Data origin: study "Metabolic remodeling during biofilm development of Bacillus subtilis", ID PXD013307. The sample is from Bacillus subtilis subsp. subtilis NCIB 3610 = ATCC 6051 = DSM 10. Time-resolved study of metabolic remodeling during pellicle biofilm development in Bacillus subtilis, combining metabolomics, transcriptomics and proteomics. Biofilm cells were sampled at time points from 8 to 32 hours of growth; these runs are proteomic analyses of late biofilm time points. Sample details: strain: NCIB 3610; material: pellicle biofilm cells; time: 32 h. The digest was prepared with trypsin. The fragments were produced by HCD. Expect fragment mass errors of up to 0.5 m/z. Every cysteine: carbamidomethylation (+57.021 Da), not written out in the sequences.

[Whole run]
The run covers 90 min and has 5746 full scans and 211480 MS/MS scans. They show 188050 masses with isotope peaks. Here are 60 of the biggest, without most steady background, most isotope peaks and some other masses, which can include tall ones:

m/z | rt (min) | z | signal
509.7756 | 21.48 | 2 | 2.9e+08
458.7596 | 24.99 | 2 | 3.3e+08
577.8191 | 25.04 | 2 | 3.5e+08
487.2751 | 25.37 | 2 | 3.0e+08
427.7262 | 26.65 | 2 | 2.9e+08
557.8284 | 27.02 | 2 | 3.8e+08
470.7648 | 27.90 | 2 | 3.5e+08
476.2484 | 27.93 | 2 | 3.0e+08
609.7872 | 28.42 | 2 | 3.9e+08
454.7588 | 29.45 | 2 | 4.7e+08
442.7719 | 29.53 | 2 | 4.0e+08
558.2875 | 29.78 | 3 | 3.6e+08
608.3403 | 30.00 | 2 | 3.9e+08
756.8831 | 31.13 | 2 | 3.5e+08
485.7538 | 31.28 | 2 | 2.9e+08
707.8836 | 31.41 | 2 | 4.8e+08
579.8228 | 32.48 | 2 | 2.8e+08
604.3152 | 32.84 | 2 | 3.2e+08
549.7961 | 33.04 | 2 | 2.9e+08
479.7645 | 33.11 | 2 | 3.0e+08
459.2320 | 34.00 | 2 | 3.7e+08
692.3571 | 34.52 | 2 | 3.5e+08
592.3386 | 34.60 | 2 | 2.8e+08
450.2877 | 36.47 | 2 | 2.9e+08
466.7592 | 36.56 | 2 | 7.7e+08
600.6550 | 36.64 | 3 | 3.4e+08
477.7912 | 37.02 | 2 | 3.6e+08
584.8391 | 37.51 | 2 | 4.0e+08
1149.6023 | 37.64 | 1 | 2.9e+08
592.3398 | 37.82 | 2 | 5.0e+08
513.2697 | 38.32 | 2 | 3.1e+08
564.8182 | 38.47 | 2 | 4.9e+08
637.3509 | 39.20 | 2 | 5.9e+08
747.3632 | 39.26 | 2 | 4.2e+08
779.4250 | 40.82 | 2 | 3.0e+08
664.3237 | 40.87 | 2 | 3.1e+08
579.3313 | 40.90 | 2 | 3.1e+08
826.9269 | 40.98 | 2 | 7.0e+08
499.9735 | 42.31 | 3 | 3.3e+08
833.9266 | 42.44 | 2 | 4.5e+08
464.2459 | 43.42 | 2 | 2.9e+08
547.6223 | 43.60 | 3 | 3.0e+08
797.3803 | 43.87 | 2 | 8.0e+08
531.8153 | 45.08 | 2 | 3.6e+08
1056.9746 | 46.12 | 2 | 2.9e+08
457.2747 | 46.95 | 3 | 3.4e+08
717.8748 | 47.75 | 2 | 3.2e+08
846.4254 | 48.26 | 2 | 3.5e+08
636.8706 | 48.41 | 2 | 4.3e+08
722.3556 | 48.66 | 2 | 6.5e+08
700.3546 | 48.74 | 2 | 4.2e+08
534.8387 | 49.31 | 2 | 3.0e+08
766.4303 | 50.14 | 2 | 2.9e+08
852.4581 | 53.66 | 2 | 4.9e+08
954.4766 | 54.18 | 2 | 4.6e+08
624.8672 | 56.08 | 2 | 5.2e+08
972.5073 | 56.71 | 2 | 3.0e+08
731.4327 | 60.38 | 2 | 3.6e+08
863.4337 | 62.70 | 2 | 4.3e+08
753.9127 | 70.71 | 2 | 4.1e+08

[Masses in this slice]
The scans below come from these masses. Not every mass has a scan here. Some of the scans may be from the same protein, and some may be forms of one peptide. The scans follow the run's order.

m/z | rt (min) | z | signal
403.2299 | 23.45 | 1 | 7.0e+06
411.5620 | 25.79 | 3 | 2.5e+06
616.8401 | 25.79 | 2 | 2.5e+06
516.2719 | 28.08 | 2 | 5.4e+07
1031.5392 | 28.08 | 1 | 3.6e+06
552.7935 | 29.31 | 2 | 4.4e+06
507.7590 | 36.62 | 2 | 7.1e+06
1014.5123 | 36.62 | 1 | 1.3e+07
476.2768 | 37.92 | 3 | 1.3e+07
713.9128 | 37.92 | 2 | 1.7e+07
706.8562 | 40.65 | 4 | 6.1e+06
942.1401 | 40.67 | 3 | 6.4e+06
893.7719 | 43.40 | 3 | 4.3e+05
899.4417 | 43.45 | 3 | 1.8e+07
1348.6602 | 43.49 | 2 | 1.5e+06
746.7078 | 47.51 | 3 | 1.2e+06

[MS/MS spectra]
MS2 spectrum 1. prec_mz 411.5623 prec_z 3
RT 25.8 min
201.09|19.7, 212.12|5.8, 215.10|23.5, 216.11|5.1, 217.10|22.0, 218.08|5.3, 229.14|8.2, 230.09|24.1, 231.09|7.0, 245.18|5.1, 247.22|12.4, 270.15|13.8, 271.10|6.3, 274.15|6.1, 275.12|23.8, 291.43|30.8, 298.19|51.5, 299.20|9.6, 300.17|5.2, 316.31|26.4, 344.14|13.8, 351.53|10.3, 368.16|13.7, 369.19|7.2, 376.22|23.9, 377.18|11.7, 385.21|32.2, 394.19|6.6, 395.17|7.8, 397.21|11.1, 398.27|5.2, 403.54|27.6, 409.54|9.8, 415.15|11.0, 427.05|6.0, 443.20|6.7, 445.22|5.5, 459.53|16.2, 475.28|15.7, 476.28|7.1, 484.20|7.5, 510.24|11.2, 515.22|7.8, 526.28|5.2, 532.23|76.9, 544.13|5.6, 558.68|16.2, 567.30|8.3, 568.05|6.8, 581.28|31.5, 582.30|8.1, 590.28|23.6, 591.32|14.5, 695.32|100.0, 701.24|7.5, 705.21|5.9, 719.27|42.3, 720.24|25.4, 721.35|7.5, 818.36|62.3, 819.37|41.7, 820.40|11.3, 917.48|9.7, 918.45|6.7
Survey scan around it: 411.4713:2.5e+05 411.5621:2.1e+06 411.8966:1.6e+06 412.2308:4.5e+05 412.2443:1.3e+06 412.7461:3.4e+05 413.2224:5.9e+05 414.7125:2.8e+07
Peak annotations: {"y2 +KK": 275.12, "y3 +T": 376.22, "y4 +V": 475.28, "y5 +D": 590.28, "y6 +E": 719.27, "y7 +V": 818.36, "y7^2": 409.54, "y8 +V": 917.48, "y8^2": 459.53, "y9^2 +T": 510.24, "y10^2 +D": 567.30, "b2 +VD": 215.10, "b4 +TV": 415.15, "b3-H2O": 298.19, "b4-H2O": 397.21, "y6 isotope": 720.24, "y7 isotope": 819.37, "y8 isotope": 918.45}
Top candidate: VDTVVEDVTKK
Probability: 99%
Close rivals: none in contention
Protein: ABC transporter guanosine-binding protein NupN (nupN, O05252)

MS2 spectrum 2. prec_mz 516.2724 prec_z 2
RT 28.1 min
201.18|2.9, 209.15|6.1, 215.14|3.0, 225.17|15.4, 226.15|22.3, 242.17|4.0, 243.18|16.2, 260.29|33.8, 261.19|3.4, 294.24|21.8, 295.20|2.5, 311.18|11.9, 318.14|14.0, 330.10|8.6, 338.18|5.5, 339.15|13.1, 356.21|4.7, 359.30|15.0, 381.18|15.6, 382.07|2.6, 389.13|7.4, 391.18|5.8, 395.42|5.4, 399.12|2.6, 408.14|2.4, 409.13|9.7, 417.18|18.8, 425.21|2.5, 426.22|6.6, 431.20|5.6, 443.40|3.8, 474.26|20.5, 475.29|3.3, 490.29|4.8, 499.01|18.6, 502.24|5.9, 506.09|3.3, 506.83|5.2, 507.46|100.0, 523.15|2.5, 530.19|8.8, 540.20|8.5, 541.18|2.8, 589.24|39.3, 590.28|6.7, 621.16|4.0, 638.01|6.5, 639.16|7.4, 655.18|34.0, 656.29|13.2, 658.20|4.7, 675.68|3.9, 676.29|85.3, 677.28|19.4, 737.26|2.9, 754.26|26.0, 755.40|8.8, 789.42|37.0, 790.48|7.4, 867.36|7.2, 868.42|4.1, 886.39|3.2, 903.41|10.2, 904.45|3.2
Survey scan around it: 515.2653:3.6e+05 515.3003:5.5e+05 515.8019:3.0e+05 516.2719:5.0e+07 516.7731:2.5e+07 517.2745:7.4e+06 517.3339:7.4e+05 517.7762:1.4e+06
Peak annotations: {"y2 +IK": 260.29, "y3 +V": 359.30, "y4 +D": 474.26, "y5 +D": 589.24, "y6 +S": 676.29, "y7 +L": 789.42, "y8 +N": 903.41, "b2 +QN": 243.18, "b3 +L": 356.21, "y2-H2O": 242.17, "y8-NH3": 886.39, "b2-H2O": 225.17, "b2-NH3": 226.15, "b3-H2O": 338.18, "b3-NH3": 339.15, "b4-H2O": 425.21, "b4-NH3": 426.22, "b5-H2O": 540.20, "b6-H2O": 655.18, "b7-H2O": 754.26, "b8-H2O": 867.36, "a2": 215.14, "a5": 530.19, "p-H2O^2": 507.46, "y4 isotope": 475.29, "y5 isotope": 590.28, "y6 isotope": 677.28, "y7 isotope": 790.48, "y8 isotope": 904.45}
Top candidate: QNLSDDVIK
Probability: 99%
Close rivals: none in contention
Protein: ABC transporter guanosine-binding protein NupN (nupN, O05252)

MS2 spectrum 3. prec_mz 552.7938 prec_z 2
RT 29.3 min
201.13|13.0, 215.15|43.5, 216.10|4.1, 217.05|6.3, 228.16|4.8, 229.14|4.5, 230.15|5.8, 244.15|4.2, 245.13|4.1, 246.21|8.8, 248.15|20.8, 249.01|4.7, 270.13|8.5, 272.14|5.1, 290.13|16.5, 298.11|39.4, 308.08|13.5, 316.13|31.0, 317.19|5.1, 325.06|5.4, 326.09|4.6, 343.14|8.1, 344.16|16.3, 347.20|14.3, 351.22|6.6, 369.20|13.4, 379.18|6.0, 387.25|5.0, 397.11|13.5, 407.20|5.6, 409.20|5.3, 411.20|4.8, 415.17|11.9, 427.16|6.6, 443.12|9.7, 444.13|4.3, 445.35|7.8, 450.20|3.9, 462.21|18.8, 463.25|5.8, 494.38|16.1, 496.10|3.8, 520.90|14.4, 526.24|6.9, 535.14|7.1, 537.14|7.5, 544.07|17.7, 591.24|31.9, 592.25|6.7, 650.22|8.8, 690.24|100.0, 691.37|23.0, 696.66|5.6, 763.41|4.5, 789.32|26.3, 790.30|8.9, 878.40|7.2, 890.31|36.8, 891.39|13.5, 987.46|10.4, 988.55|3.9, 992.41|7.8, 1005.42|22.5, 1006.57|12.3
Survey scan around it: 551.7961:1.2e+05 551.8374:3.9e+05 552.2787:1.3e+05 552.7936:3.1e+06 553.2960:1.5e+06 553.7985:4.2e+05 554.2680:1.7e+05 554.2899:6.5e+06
Relative to scan 1, this peptide measures about 128.09 Da lighter. The peaks in common include that scan's b2 and b4. Shifted by that mass: that scan's y3 to 248.15 (y2 here), y4 to 347.20 (y3 here), y5 to 462.21 (y4 here), y6 to 591.24 (y5 here), y7 to 690.24 (y6 here).
Peak annotations: {"y2 +TK": 248.15, "y3 +V": 347.20, "y4 +D": 462.21, "y5 +E": 591.24, "y6 +V": 690.24, "y7 +V": 789.32, "y8 +T": 890.31, "y9 +D": 1005.42, "b2 +VD": 215.15, "b3 +T": 316.13, "b4 +V": 415.17, "y2-H2O": 230.15, "y9-H2O": 987.46, "y9-H2O^2": 494.38, "b3-H2O": 298.11, "b4-H2O": 397.11, "a4": 387.25, "p-H2O^2": 544.07, "y4 isotope": 463.25, "y5 isotope": 592.25, "y6 isotope": 691.37, "y7 isotope": 790.30, "y8 isotope": 891.39, "y9-H2O isotope": 988.55, "y9 isotope": 1006.57}
Top candidate: VDTVVEDVTK
Probability: 99%
Close rivals: none in contention
Protein: ABC transporter guanosine-binding protein NupN (nupN, O05252)

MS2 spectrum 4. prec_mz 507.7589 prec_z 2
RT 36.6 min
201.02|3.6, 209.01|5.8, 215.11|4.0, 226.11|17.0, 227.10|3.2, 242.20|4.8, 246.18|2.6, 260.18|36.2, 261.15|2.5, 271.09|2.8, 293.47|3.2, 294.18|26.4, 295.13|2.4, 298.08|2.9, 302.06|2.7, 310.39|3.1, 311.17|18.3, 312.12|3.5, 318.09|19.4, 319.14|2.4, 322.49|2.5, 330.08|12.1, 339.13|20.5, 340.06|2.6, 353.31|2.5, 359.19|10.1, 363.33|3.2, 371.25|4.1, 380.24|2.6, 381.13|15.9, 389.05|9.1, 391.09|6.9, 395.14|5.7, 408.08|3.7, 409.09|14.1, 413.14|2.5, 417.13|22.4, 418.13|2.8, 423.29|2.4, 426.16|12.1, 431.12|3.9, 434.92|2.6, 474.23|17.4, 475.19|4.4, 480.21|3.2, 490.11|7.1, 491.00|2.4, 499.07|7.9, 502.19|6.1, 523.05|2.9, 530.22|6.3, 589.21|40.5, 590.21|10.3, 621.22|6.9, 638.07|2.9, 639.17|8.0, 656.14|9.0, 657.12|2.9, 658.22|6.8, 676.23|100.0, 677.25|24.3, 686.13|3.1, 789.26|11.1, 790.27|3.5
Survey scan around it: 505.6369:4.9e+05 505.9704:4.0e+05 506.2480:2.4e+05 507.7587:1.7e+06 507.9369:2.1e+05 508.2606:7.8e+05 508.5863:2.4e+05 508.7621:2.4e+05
Compared with scan 2, the neutral mass is about 17.03 Da lighter. Shared peaks include scan 2's y2, y3, y4, y5, y6 and y7. Moved by the same mass: scan 2's b2 to 226.11, b3 to 339.13.
Peak annotations: {"y2 +IK": 260.18, "y3 +V": 359.19, "y4 +D": 474.23, "y5 +D": 589.21, "y6 +S": 676.23, "y7 +L": 789.26, "b2 +[-17.0265]-QN": 226.11, "b3 +L": 339.13, "b4 +S": 426.16, "b6 +DD": 656.14, "b2-NH3": 209.01, "b4-H2O": 408.08, "b4-NH3": 409.09, "b5-H2O": 523.05, "b6-NH3": 639.17, "a3": 311.17, "y4 isotope": 475.19, "y5 isotope": 590.21, "b6 isotope": 657.12, "y6 isotope": 677.25, "y7 isotope": 790.27}
Top candidate: [-17.0265]-QNLSDDVIK
Probability: 99%
Close rivals: none in contention
Protein: ABC transporter guanosine-binding protein NupN (nupN, O05252)

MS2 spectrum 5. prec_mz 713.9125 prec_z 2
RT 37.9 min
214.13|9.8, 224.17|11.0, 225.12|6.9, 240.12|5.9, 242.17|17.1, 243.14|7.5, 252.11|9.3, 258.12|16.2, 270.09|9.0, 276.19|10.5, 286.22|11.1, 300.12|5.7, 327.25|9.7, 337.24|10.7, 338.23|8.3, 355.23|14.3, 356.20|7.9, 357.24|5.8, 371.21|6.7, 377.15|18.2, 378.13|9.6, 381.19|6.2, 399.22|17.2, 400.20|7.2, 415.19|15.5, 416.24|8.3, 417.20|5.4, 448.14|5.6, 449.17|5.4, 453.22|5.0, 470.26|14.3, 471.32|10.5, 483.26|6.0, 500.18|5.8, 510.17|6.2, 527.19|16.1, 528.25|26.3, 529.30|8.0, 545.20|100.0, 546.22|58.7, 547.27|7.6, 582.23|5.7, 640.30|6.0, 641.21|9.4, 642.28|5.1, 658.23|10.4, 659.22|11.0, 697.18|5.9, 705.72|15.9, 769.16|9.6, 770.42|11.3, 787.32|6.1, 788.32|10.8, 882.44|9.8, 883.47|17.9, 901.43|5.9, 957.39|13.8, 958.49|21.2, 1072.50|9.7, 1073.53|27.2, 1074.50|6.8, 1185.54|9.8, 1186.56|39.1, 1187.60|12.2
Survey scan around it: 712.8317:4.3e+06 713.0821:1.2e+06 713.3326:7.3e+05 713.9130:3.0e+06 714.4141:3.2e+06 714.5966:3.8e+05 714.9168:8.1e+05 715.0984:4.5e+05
Peak annotations: {"y2 +EK": 276.19, "y3 +T": 377.15, "y4 +A": 448.14, "y5 +P": 545.20, "y6 +I": 658.23, "y7 +E": 787.32, "y9 +GL": 957.39, "y10 +D": 1072.50, "y11 +I": 1185.54, "b2 +KI": 242.17, "b3 +I": 355.23, "b4 +D": 470.26, "b8": 882.44, "y2-H2O": 258.12, "y5-NH3": 528.25, "y8-NH3": 883.47, "b2-H2O": 224.17, "b3-H2O": 337.24, "b4-NH3": 453.22, "b5-NH3": 510.17, "a2": 214.13, "a3": 327.25, "b5 or y5-H2O": 527.19, "y5-NH3 isotope": 529.30}
Top candidate: KIIDGLEIPATEK
Probability: 99%
Close rivals: none in contention
Protein: ABC transporter guanosine-binding protein NupN (nupN, O05252)

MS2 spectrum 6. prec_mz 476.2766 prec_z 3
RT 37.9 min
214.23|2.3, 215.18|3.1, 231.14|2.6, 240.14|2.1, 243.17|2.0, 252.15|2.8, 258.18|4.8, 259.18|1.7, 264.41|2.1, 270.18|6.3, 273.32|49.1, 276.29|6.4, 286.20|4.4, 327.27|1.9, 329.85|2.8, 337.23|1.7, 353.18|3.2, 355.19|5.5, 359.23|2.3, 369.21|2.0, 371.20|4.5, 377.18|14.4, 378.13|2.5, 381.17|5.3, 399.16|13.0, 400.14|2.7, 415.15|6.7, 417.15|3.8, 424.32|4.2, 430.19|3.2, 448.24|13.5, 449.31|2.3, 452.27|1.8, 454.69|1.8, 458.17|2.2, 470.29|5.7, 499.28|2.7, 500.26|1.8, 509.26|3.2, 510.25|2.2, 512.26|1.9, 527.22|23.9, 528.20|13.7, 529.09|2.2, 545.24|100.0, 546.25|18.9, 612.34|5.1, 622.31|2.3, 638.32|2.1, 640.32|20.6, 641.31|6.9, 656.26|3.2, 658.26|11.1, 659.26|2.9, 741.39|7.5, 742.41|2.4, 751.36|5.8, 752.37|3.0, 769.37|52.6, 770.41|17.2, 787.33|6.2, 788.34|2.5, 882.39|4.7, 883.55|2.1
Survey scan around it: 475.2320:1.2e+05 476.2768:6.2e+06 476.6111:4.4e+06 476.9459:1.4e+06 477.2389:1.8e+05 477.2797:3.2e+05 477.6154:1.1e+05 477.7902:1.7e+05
The same neutral mass as scan 5, at another charge and at about the same time. Recurring here: that scan's b3, y3, y4, y5, y6 and y7.
Peak annotations: {"y3 +TEK": 377.18, "y4 +A": 448.24, "y5 +P": 545.24, "y5^2": 273.32, "y6 +I": 658.26, "y7 +E": 787.33, "b3 +KII": 355.19, "b5 +DG": 527.22, "b6 +L": 640.32, "b7 +E": 769.37, "y4-H2O": 430.19, "b5-H2O": 509.26, "b6-H2O": 622.31, "b7-H2O": 751.36, "y3 isotope": 378.13, "y4 isotope": 449.31, "y5 isotope": 546.25, "b6 isotope": 641.31, "y6 isotope": 659.26, "b7 isotope": 770.41, "y7 isotope": 788.34}
Top candidate: KIIDGLEIPATEK
Probability: 99%
Close rivals: none in contention
Protein: ABC transporter guanosine-binding protein NupN (nupN, O05252)

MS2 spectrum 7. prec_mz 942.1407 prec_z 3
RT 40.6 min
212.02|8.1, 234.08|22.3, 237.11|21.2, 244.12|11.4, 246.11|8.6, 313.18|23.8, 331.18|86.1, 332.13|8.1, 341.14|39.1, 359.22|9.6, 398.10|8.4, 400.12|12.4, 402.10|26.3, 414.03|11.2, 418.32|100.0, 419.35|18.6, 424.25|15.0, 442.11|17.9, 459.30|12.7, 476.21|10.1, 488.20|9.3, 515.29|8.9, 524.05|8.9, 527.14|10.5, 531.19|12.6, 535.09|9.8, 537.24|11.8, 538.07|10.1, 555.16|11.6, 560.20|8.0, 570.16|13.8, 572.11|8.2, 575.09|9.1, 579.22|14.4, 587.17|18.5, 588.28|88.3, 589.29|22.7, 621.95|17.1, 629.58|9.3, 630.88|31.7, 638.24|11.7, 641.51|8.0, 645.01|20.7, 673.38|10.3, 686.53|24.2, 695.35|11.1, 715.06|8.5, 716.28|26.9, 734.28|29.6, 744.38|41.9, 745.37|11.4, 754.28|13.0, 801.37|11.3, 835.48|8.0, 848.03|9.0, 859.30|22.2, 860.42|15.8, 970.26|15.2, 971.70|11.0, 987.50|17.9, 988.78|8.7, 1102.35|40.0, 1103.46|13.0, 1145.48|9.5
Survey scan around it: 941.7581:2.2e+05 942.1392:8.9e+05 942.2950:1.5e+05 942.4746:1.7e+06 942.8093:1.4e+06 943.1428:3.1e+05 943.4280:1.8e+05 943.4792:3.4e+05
Peak annotations: {"y2 +SK": 234.08, "y3 +P": 331.18, "y4 +S": 418.32, "y5 +I": 531.19, "y6 +G": 588.28, "y8 +GV": 744.38, "y9 +D": 859.30, "y10 +Q": 987.50, "y11 +D": 1102.35, "b4": 402.10, "b5 +G": 459.30, "b6 +K": 587.17, "b7 +F": 734.28, "b13^2": 645.01, "b14^2 +T": 695.35, "y3-H2O": 313.18, "y4-H2O": 400.12, "b5-NH3": 442.11, "b7-H2O": 716.28, "y4 isotope": 419.35, "y6 isotope": 589.29, "y8 isotope": 745.37, "y9 isotope": 860.42, "y11 isotope": 1103.46}
Top candidate: KASDGKFPGGETLTYGLDQDGVGISPSK
Probability: 99%
Close rivals: none in contention
Protein: ABC transporter guanosine-binding protein NupN (nupN, O05252)

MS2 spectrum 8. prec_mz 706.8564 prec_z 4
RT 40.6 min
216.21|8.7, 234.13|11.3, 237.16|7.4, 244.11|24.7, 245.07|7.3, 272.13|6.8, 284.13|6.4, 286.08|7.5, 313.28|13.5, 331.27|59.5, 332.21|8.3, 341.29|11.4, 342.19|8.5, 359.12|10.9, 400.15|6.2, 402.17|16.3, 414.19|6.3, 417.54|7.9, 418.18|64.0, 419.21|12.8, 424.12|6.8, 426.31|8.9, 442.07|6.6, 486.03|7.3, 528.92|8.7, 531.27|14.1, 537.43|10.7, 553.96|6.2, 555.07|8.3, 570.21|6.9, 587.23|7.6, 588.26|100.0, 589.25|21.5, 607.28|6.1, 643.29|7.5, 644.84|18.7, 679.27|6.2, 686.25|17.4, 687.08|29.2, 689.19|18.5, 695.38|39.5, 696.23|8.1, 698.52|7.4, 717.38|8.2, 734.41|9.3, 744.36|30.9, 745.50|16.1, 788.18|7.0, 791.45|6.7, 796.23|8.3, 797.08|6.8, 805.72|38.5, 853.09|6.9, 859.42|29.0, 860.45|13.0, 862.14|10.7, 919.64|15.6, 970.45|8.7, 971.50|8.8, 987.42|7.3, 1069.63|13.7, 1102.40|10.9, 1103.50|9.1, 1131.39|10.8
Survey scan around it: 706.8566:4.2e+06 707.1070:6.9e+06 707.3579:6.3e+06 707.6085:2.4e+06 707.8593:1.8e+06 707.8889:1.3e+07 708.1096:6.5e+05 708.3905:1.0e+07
Same neutral mass as scan 7, at another charge and at about the same time. The peaks in common include that scan's y3, y4, y5, y6, y8, y9, y10 and y11.
Peak annotations: {"y2 +SK": 234.13, "y3 +P": 331.27, "y4 +S": 418.18, "y5 +I": 531.27, "y6 +G": 588.26, "y8 +GV": 744.36, "y9 +D": 859.42, "y10 +Q": 987.42, "y11 +D": 1102.40, "b4": 402.17, "b6 +GK": 587.23, "b7 +F": 734.41, "b13^2": 644.84, "b14^2 +T": 695.38, "b16^2 +YG": 805.72, "b17^2 +L": 862.14, "b18^2 +D": 919.64, "b21^2 +QDG": 1069.63, "y4-H2O": 400.15, "y10-NH3": 970.45, "b5-NH3": 442.07, "b7-NH3": 717.38, "b17-H2O^2": 853.09, "y4 isotope": 419.21, "y6 isotope": 589.25, "y8 isotope": 745.50, "y11 isotope": 1103.50}
Top candidate: KASDGKFPGGETLTYGLDQDGVGISPSK
Probability: 99%
Close rivals: none in contention
Protein: ABC transporter guanosine-binding protein NupN (nupN, O05252)

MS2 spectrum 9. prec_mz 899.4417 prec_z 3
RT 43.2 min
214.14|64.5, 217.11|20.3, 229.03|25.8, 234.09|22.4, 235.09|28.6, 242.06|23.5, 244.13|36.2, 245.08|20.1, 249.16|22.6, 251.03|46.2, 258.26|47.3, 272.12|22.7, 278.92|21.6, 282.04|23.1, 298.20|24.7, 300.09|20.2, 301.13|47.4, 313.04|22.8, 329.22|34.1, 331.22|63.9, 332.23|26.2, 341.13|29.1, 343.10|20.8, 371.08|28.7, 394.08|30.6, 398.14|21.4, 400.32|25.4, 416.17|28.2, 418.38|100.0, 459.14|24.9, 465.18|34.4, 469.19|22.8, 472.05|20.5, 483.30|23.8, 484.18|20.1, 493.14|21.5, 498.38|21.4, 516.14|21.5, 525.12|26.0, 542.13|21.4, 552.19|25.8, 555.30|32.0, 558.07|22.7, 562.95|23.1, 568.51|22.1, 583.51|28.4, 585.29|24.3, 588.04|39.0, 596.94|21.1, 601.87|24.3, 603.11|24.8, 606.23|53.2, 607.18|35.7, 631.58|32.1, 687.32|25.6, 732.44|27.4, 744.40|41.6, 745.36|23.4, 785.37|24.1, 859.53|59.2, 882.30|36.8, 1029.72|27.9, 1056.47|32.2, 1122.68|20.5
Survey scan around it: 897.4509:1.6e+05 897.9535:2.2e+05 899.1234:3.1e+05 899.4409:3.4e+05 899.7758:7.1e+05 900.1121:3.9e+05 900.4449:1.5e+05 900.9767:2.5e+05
Relative to scan 8, this peptide measures about 128.09 Da lighter. Recurring here: that scan's y2, y3, y4, y8 and y9. Moved by the same mass, divided by the ion's charge: scan 8's b6 to 459.14 (b5 here), b7 to 606.23 (b6 here), b14^2 to 631.58 (b13^2 here).
Peak annotations: {"y2 +SK": 234.09, "y3 +P": 331.22, "y4 +S": 418.38, "y7 +VGI": 687.32, "y8 +G": 744.40, "y9 +D": 859.53, "b5": 459.14, "b6 +F": 606.23, "b13^2": 631.58, "y2-NH3": 217.11, "b15-H2O^2 or a8": 732.44, "y8 isotope": 745.36}
Top candidate: ASDGKFPGGETLTYGLDQDGVGISPSK
Probability: 90%
Close rivals: none in contention
Protein: ABC transporter guanosine-binding protein NupN (nupN, O05252)

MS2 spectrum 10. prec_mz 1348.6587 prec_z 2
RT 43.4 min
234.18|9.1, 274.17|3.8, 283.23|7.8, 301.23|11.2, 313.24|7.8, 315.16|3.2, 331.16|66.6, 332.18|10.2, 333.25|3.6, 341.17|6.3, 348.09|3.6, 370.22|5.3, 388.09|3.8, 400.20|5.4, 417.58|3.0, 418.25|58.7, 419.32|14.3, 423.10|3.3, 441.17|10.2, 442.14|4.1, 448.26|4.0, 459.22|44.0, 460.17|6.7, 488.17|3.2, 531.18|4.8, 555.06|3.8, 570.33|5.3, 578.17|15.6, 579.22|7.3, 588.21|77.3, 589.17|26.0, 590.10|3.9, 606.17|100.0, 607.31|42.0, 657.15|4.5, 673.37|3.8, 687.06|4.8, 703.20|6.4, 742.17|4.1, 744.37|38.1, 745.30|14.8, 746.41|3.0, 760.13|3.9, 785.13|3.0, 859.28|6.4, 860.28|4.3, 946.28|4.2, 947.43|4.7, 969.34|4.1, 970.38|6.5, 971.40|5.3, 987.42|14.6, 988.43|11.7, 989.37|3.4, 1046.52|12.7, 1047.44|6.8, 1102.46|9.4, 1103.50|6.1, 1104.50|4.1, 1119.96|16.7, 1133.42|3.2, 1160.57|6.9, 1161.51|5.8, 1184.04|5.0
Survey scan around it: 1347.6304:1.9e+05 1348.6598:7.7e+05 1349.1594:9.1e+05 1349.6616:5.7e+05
Same neutral mass as scan 9, at another charge and at about the same time. Recurring here: that scan's b5, b6, y2, y4, y8 and y9.
Peak annotations: {"y2 +SK": 234.18, "y4 +SP": 418.25, "y5 +I": 531.18, "y6 +G": 588.21, "y8 +GV": 744.37, "y9 +D": 859.28, "y10 +Q": 987.42, "y11 +D": 1102.46, "y22^2": 1119.96, "b3 +ASD": 274.17, "b5 +GK": 459.22, "b6 +F": 606.17, "b7 +P": 703.20, "b10 +GGE": 946.28, "b12 +TL": 1160.57, "y4-H2O": 400.20, "y6-H2O": 570.33, "y10-NH3": 970.38, "b5-H2O": 441.17, "b8-H2O": 742.17, "a6": 578.17, "y3 or b4": 331.16, "y4 isotope": 419.32, "b5 isotope": 460.17, "b6 isotope": 607.31, "y8 isotope": 745.30, "y9 isotope": 860.28, "y10 isotope": 988.43, "y11 isotope": 1103.50, "b12 isotope": 1161.51}
Top candidate: ASDGKFPGGETLTYGLDQDGVGISPSK
Probability: 99%
Close rivals: none in contention
Protein: ABC transporter guanosine-binding protein NupN (nupN, O05252)

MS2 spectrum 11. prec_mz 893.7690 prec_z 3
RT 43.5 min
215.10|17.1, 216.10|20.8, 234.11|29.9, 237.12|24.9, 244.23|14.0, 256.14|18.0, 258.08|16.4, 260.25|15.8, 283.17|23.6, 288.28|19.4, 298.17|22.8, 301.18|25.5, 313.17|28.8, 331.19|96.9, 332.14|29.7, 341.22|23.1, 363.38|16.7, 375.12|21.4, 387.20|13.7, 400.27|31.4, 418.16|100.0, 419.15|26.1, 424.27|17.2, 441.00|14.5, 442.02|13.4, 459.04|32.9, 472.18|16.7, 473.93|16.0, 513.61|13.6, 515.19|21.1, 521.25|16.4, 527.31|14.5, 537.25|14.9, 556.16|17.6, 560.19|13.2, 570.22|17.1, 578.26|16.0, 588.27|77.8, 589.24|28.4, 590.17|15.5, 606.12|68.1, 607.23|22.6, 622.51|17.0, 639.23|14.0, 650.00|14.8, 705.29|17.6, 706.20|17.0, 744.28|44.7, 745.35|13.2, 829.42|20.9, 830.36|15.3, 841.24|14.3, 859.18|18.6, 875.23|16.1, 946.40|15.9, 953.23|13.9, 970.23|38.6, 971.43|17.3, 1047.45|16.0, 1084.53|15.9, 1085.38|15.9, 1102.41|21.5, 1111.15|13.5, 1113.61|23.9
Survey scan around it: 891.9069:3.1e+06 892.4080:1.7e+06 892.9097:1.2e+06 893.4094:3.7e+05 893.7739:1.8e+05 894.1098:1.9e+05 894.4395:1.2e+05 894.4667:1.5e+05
Peak annotations: {"y2 +SK": 234.11, "y3 +P": 331.19, "y4 +S": 418.16, "y6 +GI": 588.27, "y8 +GV": 744.28, "y10 +Q[-17.0265]D": 970.23, "y11 +D": 1085.38, "y22^2": 1111.15, "b5": 459.04, "b6 +F": 606.12, "b10": 946.40, "b10^2": 473.93, "b11 +T": 1047.45, "y2-H2O": 216.10, "y6-H2O": 570.22, "y3-H2O or b4-H2O": 313.17, "y25^3 or y9-H2O": 841.24, "y4 isotope": 419.15, "y6 isotope": 589.24, "b6 isotope": 607.23, "y8 isotope": 745.35}
Top candidate: ASDGKFPGGETLTYGLDQ[-17.0265]DGVGISPSK
Probability: 35%
Close rivals: none in contention
Protein: ABC transporter guanosine-binding protein NupN (nupN, O05252), if the peptide is right

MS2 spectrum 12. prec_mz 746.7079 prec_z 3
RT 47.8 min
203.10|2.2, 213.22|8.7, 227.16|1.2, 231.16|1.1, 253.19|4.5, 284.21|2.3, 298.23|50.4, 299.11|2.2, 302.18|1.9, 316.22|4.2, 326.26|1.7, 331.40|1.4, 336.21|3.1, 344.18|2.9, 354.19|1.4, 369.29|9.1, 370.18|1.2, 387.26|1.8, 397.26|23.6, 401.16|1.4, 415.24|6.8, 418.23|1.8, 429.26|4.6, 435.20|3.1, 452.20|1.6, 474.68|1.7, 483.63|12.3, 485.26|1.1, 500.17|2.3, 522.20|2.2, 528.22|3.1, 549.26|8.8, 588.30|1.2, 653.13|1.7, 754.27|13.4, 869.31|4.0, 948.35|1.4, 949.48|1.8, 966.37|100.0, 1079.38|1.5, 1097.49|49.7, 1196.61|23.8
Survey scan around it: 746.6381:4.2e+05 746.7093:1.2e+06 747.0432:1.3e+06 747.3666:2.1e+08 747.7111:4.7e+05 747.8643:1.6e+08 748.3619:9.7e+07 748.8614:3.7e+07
Peak annotations: {"y7^2": 344.18, "b9": 966.37, "b9^2": 483.63, "b3-H2O": 284.21}
Top candidate: FPGGETLTYGLDQDGVGISPSK
Probability: 90%
Close rivals: none in contention
Protein: ABC transporter guanosine-binding protein NupN (nupN, O05252)

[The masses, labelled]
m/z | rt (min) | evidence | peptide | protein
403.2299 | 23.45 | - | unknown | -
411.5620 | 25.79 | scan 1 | VDTVVEDVTKK | nupN
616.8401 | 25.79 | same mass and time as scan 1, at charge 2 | VDTVVEDVTKK | nupN
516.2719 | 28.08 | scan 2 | QNLSDDVIK | nupN
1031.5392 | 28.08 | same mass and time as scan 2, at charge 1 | QNLSDDVIK | nupN
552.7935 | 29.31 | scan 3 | VDTVVEDVTK | nupN
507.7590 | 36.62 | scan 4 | [-17.0265]-QNLSDDVIK | nupN
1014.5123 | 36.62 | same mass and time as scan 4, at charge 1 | [-17.0265]-QNLSDDVIK | nupN
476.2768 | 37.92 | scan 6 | KIIDGLEIPATEK | nupN
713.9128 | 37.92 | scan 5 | KIIDGLEIPATEK | nupN
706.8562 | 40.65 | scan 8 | KASDGKFPGGETLTYGLDQDGVGISPSK | nupN
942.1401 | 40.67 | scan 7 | KASDGKFPGGETLTYGLDQDGVGISPSK | nupN
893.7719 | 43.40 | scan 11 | ASDGKFPGGETLTYGLDQ[-17.0265]DGVGISPSK (only a guess) | nupN, if the peptide is right
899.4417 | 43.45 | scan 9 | ASDGKFPGGETLTYGLDQDGVGISPSK | nupN
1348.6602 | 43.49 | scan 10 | ASDGKFPGGETLTYGLDQDGVGISPSK | nupN
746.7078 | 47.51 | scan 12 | FPGGETLTYGLDQDGVGISPSK | nupN

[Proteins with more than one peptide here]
- Scans 1, 2, 3, 4, 5, 6, 7, 8, 9, 10 and 12: 7 peptides of ABC transporter guanosine-binding protein NupN (nupN, O05252). These scans cover residues 285-331 and 339-351 of its 359 residues. Scan 11 may belong here too.